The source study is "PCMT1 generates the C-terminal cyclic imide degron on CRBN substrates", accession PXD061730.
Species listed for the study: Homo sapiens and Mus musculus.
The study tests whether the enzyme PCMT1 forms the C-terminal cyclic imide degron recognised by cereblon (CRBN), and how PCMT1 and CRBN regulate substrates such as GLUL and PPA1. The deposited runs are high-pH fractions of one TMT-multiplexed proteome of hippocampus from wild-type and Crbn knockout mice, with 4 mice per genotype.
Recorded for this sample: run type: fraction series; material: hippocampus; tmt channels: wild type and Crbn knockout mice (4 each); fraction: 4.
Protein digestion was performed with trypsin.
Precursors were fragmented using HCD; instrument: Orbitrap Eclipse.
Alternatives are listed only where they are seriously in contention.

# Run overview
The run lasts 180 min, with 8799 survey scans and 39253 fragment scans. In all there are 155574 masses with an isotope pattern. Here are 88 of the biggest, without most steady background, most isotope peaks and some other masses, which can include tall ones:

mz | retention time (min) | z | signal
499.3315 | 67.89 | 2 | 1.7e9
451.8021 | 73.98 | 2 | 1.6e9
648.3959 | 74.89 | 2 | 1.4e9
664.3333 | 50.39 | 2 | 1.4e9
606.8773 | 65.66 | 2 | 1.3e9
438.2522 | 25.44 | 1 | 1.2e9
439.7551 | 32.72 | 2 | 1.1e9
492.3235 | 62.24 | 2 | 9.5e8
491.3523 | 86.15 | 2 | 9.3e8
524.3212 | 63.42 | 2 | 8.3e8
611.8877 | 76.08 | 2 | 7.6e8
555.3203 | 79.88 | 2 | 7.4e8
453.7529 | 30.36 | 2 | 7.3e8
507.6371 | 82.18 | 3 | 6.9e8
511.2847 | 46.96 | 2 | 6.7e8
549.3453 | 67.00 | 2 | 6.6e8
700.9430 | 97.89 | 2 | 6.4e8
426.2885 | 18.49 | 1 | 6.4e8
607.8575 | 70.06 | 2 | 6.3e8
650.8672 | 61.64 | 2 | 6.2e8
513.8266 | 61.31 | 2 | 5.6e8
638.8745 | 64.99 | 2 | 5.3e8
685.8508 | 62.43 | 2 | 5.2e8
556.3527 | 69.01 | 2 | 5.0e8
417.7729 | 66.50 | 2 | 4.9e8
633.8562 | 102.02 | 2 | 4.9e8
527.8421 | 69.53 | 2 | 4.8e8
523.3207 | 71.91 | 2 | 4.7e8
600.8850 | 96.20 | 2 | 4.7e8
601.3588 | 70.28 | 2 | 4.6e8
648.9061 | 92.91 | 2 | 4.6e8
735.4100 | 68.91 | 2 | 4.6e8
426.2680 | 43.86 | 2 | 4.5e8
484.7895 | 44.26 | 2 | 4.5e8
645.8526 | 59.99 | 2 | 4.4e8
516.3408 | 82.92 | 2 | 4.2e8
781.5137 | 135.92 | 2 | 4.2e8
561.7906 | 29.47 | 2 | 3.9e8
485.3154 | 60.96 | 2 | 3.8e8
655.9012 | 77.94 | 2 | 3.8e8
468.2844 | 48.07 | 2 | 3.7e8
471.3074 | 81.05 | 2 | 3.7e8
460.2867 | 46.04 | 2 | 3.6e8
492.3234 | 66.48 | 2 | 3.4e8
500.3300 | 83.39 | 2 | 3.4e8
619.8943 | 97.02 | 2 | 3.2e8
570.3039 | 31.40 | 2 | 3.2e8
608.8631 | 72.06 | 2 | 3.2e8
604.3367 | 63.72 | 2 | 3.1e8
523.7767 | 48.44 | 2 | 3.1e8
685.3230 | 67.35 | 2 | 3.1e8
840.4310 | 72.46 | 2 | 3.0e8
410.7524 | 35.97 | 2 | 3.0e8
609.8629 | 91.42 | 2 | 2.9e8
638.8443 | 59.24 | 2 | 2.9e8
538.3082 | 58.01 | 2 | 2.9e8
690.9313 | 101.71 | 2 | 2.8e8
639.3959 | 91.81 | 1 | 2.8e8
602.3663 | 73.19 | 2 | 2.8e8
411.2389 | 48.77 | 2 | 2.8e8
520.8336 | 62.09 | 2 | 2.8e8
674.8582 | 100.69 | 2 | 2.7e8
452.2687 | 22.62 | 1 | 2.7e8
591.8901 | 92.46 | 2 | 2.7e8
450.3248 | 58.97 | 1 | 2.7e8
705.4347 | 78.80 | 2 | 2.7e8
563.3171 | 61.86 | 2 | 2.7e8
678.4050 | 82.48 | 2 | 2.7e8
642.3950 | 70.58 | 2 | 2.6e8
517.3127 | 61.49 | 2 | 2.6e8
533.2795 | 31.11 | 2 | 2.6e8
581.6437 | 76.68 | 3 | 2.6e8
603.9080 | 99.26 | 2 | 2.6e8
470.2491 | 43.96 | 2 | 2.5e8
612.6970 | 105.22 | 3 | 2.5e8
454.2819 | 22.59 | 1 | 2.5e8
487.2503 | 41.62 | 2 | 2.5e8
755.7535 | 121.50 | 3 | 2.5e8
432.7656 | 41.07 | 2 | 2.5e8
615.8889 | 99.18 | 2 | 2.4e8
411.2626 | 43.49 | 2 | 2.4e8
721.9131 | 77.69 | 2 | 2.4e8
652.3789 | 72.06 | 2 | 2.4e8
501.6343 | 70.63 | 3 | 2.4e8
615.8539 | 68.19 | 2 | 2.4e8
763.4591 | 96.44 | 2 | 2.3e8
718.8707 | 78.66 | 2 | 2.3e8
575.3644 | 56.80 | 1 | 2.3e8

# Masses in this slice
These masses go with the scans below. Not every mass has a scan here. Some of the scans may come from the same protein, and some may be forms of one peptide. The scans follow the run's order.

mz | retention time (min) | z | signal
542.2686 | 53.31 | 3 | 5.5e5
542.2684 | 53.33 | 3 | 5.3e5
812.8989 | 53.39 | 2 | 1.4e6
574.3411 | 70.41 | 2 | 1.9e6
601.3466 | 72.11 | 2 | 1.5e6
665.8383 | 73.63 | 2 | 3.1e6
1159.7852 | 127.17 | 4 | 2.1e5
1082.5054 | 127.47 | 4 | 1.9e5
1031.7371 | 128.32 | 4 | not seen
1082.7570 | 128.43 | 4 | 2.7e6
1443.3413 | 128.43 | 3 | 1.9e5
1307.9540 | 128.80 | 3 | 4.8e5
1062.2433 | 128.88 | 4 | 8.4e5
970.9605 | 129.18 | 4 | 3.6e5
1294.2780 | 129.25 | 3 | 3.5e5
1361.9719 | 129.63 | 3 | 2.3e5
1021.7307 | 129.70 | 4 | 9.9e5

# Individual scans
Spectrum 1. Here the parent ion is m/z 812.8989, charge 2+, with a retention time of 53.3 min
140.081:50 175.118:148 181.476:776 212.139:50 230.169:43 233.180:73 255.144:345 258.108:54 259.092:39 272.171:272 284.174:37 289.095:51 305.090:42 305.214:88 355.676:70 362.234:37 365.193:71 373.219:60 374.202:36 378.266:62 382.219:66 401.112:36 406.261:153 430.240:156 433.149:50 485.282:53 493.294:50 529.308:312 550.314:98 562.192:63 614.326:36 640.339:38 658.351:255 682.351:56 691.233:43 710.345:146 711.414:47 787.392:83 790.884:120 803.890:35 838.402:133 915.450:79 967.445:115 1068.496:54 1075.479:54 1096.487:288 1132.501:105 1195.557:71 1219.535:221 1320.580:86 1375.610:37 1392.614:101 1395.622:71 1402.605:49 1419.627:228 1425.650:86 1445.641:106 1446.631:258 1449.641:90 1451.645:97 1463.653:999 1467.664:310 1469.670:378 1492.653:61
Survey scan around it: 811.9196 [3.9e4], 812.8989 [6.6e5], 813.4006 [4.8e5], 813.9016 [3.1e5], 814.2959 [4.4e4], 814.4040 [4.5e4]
Top candidate: [TMTpro]-TSGC[Carbamidomethyl]QEEVGTPR (99%)
From: DENN domain-containing protein 4B (Dennd4b, Q3U1Y4)
Identified fragments: {"255.14": "y2-NH3", "529.31": "y5", "1096.49": "b7", "272.17": "y2", "658.35": "y6", "1219.54": "y11", "430.24": "y4", "406.26": "b1", "175.12": "y1", "710.35": "b4", "838.40": "b5", "967.45": "b6", "1132.50": "y10", "550.31": "b3", "305.21": "cleaved tag", "787.39": "y7", "915.45": "y8", "1195.56": "b8", "378.27": "a1", "373.22": "y3", "682.35": "a4", "1068.50": "a7", "1075.48": "y9", "493.29": "b2", "433.15": "internal SGC[Carbamidomethyl]Q", "305.09": "internal SGC[Carbamidomethyl]", "640.34": "y6-H2O", "803.89": "precursor-H2O 2+"}

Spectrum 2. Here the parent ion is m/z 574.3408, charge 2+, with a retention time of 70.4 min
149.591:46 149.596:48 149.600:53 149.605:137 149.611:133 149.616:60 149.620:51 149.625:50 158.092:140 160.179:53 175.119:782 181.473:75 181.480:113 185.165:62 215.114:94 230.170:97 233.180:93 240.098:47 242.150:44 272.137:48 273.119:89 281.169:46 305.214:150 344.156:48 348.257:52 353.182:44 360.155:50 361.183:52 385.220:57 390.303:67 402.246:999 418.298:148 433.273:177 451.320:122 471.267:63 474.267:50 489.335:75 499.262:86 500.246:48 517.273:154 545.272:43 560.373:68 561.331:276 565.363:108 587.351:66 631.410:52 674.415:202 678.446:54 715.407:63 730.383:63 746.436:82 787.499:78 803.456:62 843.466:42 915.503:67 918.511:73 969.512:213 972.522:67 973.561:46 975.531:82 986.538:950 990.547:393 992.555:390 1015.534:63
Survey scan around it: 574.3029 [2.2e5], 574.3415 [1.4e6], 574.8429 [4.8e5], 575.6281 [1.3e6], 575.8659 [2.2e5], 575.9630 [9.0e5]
Top candidate: [TMTpro]-QQLLADR (95%)
From: SWI/SNF complex subunit SMARCC2 (Smarcc2, Q6PDG5)
Identified fragments: {"175.12": "y1", "561.33": "b2", "674.42": "b3", "433.27": "b1", "305.21": "cleaved tag", "158.09": "y1-NH3", "273.12": "y2-NH3", "787.50": "b4", "587.35": "y5", "715.41": "y6", "361.18": "y3", "474.27": "y4", "344.16": "y3-NH3", "272.14": "y2-H2O", "973.56": "b6"}

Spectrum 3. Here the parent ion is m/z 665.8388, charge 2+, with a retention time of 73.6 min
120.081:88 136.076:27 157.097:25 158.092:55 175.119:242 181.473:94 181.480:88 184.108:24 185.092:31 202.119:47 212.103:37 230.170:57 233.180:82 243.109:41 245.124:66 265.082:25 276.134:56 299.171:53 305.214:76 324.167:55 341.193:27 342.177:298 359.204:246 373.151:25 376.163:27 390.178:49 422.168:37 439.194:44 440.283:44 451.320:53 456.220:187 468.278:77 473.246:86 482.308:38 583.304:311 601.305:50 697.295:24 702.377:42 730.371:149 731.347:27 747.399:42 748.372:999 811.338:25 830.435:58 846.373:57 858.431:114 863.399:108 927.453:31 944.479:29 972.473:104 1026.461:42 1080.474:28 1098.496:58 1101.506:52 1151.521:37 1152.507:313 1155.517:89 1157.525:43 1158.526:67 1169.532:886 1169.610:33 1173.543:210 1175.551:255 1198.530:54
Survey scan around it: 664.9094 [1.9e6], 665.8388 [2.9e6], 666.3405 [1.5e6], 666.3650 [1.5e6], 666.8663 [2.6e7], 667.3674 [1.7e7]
Top candidate: [TMTpro]-YDFQNPSR (99%)
From: SWI/SNF complex subunit SMARCC2 (Smarcc2, Q6PDG5)
Identified fragments: {"748.37": "y6", "583.30": "b2", "342.18": "y3-NH3", "359.20": "y3", "175.12": "y1", "456.22": "y4-NH3", "730.37": "b3", "858.43": "b4", "863.40": "y7", "972.47": "b5", "120.08": "imm. F", "473.25": "y4", "468.28": "b1", "305.21": "cleaved tag", "245.12": "y2-NH3", "830.44": "a4", "846.37": "y7-NH3", "276.13": "internal FQ", "158.09": "y1-NH3", "601.31": "y5", "390.18": "internal FQN", "440.28": "a1", "702.38": "a3", "243.11": "internal QN", "212.10": "internal NP", "185.09": "internal PS", "944.48": "a5", "136.08": "imm. Y", "341.19": "y3-H2O", "731.35": "y6-NH3", "157.10": "internal PS-CO", "184.11": "internal NP-CO"}

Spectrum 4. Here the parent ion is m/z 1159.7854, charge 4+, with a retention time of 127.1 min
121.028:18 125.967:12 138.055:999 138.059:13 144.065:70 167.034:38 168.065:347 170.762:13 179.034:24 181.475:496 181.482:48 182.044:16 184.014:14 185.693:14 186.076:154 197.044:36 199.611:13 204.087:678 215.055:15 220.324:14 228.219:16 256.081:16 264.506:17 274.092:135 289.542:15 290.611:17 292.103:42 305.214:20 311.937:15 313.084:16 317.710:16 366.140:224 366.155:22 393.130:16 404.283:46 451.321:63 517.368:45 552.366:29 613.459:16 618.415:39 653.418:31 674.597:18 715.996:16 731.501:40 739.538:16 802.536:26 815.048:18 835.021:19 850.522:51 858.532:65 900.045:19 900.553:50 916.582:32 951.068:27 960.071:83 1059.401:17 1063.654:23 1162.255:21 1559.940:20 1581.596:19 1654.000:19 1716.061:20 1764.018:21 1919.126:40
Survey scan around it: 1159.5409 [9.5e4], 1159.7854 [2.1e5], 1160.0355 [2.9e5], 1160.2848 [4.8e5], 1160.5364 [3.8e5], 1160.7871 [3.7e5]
Top candidate: [TMTpro]-VLTLANFTTK[TMTpro] carrying about 2920 Da of N-glycan of unsettled composition (90%)
From: Thy-1 membrane glycoprotein (Thy1, P01831)
Identified fragments: {"138.06": "ox HexNAc fragment", "204.09": "ox HexNAc", "168.07": "ox HexNAc-2H2O", "366.14": "ox HexHexNAc", "186.08": "ox HexNAc-H2O", "274.09": "ox NeuAc-H2O", "960.07": "Y1 2+", "144.07": "ox HexNAc fragment", "858.53": "Y0 2+", "451.32": "y1", "404.28": "b1", "517.37": "b2", "292.10": "ox NeuAc", "731.50": "b4", "1919.13": "Y1", "618.42": "b3", "916.58": "b6", "653.42": "y3", "552.37": "y2", "802.54": "b5", "1063.65": "b7", "305.21": "cleaved tag", "1716.06": "Y0"}

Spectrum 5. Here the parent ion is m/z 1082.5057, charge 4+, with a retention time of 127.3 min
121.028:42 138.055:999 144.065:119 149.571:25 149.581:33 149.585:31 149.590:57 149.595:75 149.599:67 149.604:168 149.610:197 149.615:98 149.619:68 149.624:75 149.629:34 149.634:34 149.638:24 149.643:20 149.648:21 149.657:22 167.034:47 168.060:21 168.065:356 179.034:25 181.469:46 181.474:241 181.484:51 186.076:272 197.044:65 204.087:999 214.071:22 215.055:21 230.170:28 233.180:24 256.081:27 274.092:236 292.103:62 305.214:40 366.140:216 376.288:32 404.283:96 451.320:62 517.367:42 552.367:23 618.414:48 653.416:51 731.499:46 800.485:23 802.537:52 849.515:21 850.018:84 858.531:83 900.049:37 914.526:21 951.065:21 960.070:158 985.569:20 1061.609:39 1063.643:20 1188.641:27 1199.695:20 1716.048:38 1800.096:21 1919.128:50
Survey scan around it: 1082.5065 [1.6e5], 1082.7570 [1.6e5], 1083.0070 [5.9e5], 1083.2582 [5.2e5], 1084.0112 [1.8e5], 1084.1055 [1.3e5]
Top candidate: [TMTpro]-VLTLAN[Glycan:HexNAc6Hex5NeuAc2]FTTK[TMTpro] (90%)
From: Thy-1 membrane glycoprotein (Thy1, P01831)
Identified fragments: {"138.06": "ox HexNAc fragment", "204.09": "ox HexNAc", "168.07": "ox HexNAc-2H2O", "186.08": "ox HexNAc-H2O", "274.09": "ox NeuAc-H2O", "366.14": "ox HexHexNAc", "960.07": "Y1 2+", "144.07": "ox HexNAc fragment", "404.28": "b1", "858.53": "Y0 2+", "292.10": "ox NeuAc", "451.32": "y1", "802.54": "b5", "653.42": "y3", "1919.13": "Y1", "618.41": "b3", "731.50": "b4", "517.37": "b2", "305.21": "cleaved tag", "1061.61": "Y2 2+", "1716.05": "Y0", "376.29": "a1", "800.49": "y4", "552.37": "y2", "914.53": "y5", "1063.64": "b7", "1199.70": "y8", "985.57": "y6"}

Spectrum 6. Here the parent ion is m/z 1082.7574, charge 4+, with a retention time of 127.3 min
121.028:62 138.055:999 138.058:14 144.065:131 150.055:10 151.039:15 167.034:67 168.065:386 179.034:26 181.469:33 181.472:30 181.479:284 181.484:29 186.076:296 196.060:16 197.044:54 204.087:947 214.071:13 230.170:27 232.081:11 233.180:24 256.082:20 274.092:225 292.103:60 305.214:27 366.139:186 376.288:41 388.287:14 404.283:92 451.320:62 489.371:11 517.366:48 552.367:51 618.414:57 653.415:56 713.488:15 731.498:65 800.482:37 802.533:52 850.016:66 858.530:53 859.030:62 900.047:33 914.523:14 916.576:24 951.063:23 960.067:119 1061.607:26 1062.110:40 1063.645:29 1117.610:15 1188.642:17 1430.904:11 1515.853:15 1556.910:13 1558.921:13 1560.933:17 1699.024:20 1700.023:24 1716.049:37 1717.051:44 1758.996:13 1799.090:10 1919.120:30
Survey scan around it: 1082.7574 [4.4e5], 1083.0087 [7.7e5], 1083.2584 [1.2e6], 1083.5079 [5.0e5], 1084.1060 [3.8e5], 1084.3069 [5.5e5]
Top candidate: [TMTpro]-VLTLAN[Glycan:HexNAc6Hex5NeuAc2]FTTK[TMTpro] as its M+1 isotope (90%)
From: Thy-1 membrane glycoprotein (Thy1, P01831)
Identified fragments: {"138.06": "ox HexNAc fragment", "204.09": "ox HexNAc", "168.07": "ox HexNAc-2H2O", "186.08": "ox HexNAc-H2O", "274.09": "ox NeuAc-H2O", "366.14": "ox HexHexNAc", "144.07": "ox HexNAc fragment", "960.07": "Y1 2+", "404.28": "b1", "731.50": "b4", "859.03": "Y0 2+ 13C", "451.32": "y1", "292.10": "ox NeuAc", "618.41": "b3", "653.42": "y3", "858.53": "Y0 2+", "802.53": "b5", "552.37": "y2", "517.37": "b2", "1717.05": "Y0 13C", "376.29": "a1", "1062.11": "Y2 2+ 13C", "1716.05": "Y0", "800.48": "y4", "1919.12": "Y1", "1063.65": "b7", "305.21": "cleaved tag", "1061.61": "Y2 2+", "916.58": "b6", "713.49": "b4-H2O", "914.52": "y5", "489.37": "a2"}

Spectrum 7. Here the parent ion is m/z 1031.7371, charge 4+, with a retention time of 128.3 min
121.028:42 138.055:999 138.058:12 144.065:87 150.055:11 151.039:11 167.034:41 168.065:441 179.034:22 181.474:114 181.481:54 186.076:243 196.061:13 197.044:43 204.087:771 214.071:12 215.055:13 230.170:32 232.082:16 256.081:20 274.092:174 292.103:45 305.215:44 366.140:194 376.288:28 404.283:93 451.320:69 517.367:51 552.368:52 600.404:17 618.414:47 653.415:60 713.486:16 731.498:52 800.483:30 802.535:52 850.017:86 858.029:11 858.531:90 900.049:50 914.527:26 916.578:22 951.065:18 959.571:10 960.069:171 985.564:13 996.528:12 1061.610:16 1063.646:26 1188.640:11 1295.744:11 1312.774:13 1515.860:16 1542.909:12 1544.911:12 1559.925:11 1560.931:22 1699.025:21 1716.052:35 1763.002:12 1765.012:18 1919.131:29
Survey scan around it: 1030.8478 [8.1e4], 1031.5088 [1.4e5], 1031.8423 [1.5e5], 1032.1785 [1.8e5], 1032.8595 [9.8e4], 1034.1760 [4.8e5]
Top candidate: [TMTpro]-VLTLAN[Glycan:HexNAc5Hex5NeuAc2]FTTK[TMTpro] (90%)
From: Thy-1 membrane glycoprotein (Thy1, P01831)
Identified fragments: {"138.06": "ox HexNAc fragment", "204.09": "ox HexNAc", "168.07": "ox HexNAc-2H2O", "186.08": "ox HexNAc-H2O", "366.14": "ox HexHexNAc", "274.09": "ox NeuAc-H2O", "960.07": "Y1 2+", "404.28": "b1", "858.53": "Y0 2+", "144.07": "ox HexNAc fragment", "451.32": "y1", "653.42": "y3", "731.50": "b4", "802.54": "b5", "552.37": "y2", "517.37": "b2", "618.41": "b3", "292.10": "ox NeuAc", "305.22": "cleaved tag", "1716.05": "Y0", "800.48": "y4", "1919.13": "Y1", "376.29": "a1", "1063.65": "b7", "914.53": "y5", "916.58": "b6", "600.40": "b3-H2O", "713.49": "b4-H2O", "1061.61": "Y2 2+", "985.56": "y6", "1312.77": "y9", "1295.74": "y9-NH3"}

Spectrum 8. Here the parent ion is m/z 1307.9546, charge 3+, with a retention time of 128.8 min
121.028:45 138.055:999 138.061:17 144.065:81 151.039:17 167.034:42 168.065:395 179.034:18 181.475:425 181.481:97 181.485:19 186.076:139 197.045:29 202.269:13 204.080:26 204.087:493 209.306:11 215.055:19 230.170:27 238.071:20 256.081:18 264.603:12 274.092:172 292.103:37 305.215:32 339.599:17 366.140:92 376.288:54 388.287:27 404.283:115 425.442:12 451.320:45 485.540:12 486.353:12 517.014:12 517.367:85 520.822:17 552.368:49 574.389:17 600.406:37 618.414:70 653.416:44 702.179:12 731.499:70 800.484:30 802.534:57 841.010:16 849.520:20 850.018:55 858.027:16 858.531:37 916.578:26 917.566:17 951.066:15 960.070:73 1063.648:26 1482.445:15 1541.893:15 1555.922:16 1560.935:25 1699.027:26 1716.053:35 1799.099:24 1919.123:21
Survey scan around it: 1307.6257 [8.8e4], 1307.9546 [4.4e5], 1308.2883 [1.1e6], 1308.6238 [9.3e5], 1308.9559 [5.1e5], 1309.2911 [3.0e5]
Top candidate: [TMTpro]-VLTLAN[Glycan:HexNAc4Hex5NeuAc2]FTTK[TMTpro] as its M+1 isotope (90%)
From: Thy-1 membrane glycoprotein (Thy1, P01831)
Identified fragments: {"138.06": "ox HexNAc fragment", "204.09": "ox HexNAc", "168.07": "ox HexNAc-2H2O", "274.09": "ox NeuAc-H2O", "186.08": "ox HexNAc-H2O", "404.28": "b1", "366.14": "ox HexHexNAc", "517.37": "b2", "144.07": "ox HexNAc fragment", "960.07": "Y1 2+", "618.41": "b3", "731.50": "b4", "802.53": "b5", "376.29": "a1", "552.37": "y2", "451.32": "y1", "653.42": "y3", "600.41": "b3-H2O", "858.53": "Y0 2+", "292.10": "ox NeuAc", "1716.05": "Y0", "305.22": "cleaved tag", "800.48": "y4", "916.58": "b6", "1063.65": "b7", "1919.12": "Y1"}

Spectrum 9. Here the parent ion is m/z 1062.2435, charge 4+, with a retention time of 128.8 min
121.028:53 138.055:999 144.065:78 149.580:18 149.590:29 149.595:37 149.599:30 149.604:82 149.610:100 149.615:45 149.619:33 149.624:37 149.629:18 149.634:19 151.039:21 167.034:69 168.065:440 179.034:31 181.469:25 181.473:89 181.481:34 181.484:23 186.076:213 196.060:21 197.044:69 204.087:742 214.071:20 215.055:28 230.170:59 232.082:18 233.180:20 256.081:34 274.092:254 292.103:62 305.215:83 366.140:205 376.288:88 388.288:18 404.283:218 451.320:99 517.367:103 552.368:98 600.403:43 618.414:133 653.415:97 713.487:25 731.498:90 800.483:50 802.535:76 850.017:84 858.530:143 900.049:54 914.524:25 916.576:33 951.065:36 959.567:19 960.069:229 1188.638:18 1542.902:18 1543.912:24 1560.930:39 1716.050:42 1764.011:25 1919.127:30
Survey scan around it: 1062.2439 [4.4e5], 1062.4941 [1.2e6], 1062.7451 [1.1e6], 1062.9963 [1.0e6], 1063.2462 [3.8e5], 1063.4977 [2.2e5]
Top candidate: [TMTpro]-VLTLAN[Glycan:HexNAc4Hex7NeuAc2]FTTK[TMTpro] as its M+1 isotope (90%)
From: Thy-1 membrane glycoprotein (Thy1, P01831)
Identified fragments: {"138.06": "ox HexNAc fragment", "204.09": "ox HexNAc", "168.07": "ox HexNAc-2H2O", "274.09": "ox NeuAc-H2O", "960.07": "Y1 2+", "404.28": "b1", "186.08": "ox HexNAc-H2O", "366.14": "ox HexHexNAc", "858.53": "Y0 2+", "618.41": "b3", "517.37": "b2", "451.32": "y1", "552.37": "y2", "653.42": "y3", "731.50": "b4", "376.29": "a1", "305.22": "cleaved tag", "144.07": "ox HexNAc fragment", "802.54": "b5", "292.10": "ox NeuAc", "800.48": "y4", "600.40": "b3-H2O", "1716.05": "Y0", "916.58": "b6", "1919.13": "Y1", "713.49": "b4-H2O", "914.52": "y5"}

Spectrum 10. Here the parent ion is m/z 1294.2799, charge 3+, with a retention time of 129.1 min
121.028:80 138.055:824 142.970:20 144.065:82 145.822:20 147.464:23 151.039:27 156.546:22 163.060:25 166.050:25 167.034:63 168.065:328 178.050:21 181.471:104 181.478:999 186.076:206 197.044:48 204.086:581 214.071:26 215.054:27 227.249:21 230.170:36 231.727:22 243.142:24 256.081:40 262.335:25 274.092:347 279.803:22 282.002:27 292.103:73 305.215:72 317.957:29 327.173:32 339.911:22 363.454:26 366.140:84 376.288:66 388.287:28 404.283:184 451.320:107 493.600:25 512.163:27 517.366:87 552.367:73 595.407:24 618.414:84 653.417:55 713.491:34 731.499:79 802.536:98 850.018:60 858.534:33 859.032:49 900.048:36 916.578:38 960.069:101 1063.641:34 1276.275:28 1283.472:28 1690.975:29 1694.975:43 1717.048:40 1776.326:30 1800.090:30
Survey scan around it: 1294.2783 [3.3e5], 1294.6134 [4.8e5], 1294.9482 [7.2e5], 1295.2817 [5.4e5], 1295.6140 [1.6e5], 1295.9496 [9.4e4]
Top candidate: [TMTpro]-VLTLAN[Glycan:HexNAc3Hex6NeuAc2]FTTK[TMTpro] as its M+1 isotope (90%)
From: Thy-1 membrane glycoprotein (Thy1, P01831)
Identified fragments: {"138.06": "ox HexNAc fragment", "204.09": "ox HexNAc", "274.09": "ox NeuAc-H2O", "168.07": "ox HexNAc-2H2O", "186.08": "ox HexNAc-H2O", "404.28": "b1", "451.32": "y1", "960.07": "Y1 2+", "802.54": "b5", "517.37": "b2", "366.14": "ox HexHexNAc", "618.41": "b3", "144.07": "ox HexNAc fragment", "731.50": "b4", "552.37": "y2", "292.10": "ox NeuAc", "305.22": "cleaved tag", "376.29": "a1", "653.42": "y3", "859.03": "Y0 2+ 13C", "916.58": "b6", "713.49": "b4-H2O", "1063.64": "b7", "858.53": "Y0 2+"}

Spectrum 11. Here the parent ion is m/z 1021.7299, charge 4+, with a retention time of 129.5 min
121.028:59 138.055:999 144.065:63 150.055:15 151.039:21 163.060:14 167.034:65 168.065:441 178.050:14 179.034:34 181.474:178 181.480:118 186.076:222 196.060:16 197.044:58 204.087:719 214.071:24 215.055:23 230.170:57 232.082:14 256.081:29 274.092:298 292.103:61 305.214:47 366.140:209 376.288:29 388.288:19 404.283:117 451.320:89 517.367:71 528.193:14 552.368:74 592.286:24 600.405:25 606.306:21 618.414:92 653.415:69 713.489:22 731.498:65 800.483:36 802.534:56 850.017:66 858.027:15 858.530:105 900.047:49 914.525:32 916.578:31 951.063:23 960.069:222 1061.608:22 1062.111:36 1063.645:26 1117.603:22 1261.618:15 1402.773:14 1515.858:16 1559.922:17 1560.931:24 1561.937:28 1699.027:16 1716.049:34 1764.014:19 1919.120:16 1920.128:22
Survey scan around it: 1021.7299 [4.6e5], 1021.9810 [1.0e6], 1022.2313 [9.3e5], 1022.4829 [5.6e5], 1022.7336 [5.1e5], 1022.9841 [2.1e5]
Top candidate: [TMTpro]-VLTLAN[Glycan:HexNAc4Hex6NeuAc2]FTTK[TMTpro] as its M+1 isotope (90%)
From: Thy-1 membrane glycoprotein (Thy1, P01831)
Identified fragments: {"138.06": "ox HexNAc fragment", "204.09": "ox HexNAc", "168.07": "ox HexNAc-2H2O", "274.09": "ox NeuAc-H2O", "186.08": "ox HexNAc-H2O", "960.07": "Y1 2+", "366.14": "ox HexHexNAc", "404.28": "b1", "858.53": "Y0 2+", "618.41": "b3", "451.32": "y1", "552.37": "y2", "517.37": "b2", "653.42": "y3", "731.50": "b4", "144.07": "ox HexNAc fragment", "292.10": "ox NeuAc", "802.53": "b5", "305.21": "cleaved tag", "800.48": "y4", "1062.11": "Y2 2+ 13C", "1716.05": "Y0", "914.53": "y5", "916.58": "b6", "376.29": "a1", "1063.65": "b7", "600.41": "b3-H2O", "1920.13": "Y1 13C", "1061.61": "Y2 2+", "713.49": "b4-H2O", "1919.12": "Y1", "528.19": "ox Hex2HexNAc"}

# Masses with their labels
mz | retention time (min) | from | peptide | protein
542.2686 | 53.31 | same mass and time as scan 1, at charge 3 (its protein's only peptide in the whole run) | [TMTpro]-TSGC[Carbamidomethyl]QEEVGTPR | Dennd4b (rests on one peptide)
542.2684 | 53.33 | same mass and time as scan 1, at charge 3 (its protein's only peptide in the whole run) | [TMTpro]-TSGC[Carbamidomethyl]QEEVGTPR | Dennd4b (rests on one peptide)
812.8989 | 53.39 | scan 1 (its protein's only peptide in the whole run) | [TMTpro]-TSGC[Carbamidomethyl]QEEVGTPR | Dennd4b (rests on one peptide)
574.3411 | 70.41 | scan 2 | [TMTpro]-QQLLADR | Smarcc2
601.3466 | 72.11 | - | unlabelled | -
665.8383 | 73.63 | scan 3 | [TMTpro]-YDFQNPSR | Smarcc2
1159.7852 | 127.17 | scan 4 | [TMTpro]-VLTLANFTTK[TMTpro] plus an N-glycan near 2920 Da; its composition is open | Thy1
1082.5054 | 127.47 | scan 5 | [TMTpro]-VLTLAN[Glycan:HexNAc6Hex5NeuAc2]FTTK[TMTpro] | Thy1
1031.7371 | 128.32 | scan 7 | [TMTpro]-VLTLAN[Glycan:HexNAc5Hex5NeuAc2]FTTK[TMTpro] | Thy1
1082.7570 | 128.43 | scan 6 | [TMTpro]-VLTLAN[Glycan:HexNAc6Hex5NeuAc2]FTTK[TMTpro] as its M+1 isotope | Thy1
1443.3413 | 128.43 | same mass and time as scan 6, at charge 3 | [TMTpro]-VLTLAN[Glycan:HexNAc6Hex5NeuAc2]FTTK[TMTpro] as its M+1 isotope | Thy1
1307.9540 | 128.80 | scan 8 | [TMTpro]-VLTLAN[Glycan:HexNAc4Hex5NeuAc2]FTTK[TMTpro] as its M+1 isotope | Thy1
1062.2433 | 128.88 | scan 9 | [TMTpro]-VLTLAN[Glycan:HexNAc4Hex7NeuAc2]FTTK[TMTpro] as its M+1 isotope | Thy1
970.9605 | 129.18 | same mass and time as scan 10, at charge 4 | [TMTpro]-VLTLAN[Glycan:HexNAc3Hex6NeuAc2]FTTK[TMTpro] as its M+1 isotope | Thy1
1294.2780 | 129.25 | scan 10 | [TMTpro]-VLTLAN[Glycan:HexNAc3Hex6NeuAc2]FTTK[TMTpro] as its M+1 isotope | Thy1
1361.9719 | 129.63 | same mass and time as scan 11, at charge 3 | [TMTpro]-VLTLAN[Glycan:HexNAc4Hex6NeuAc2]FTTK[TMTpro] as its M+1 isotope | Thy1
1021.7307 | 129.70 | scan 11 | [TMTpro]-VLTLAN[Glycan:HexNAc4Hex6NeuAc2]FTTK[TMTpro] as its M+1 isotope | Thy1

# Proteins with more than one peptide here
- Scans 2 and 3: 2 peptides of SWI/SNF complex subunit SMARCC2 (Smarcc2, Q6PDG5). These scans cover residues 109-116 and 925-931 of its 1213 residues.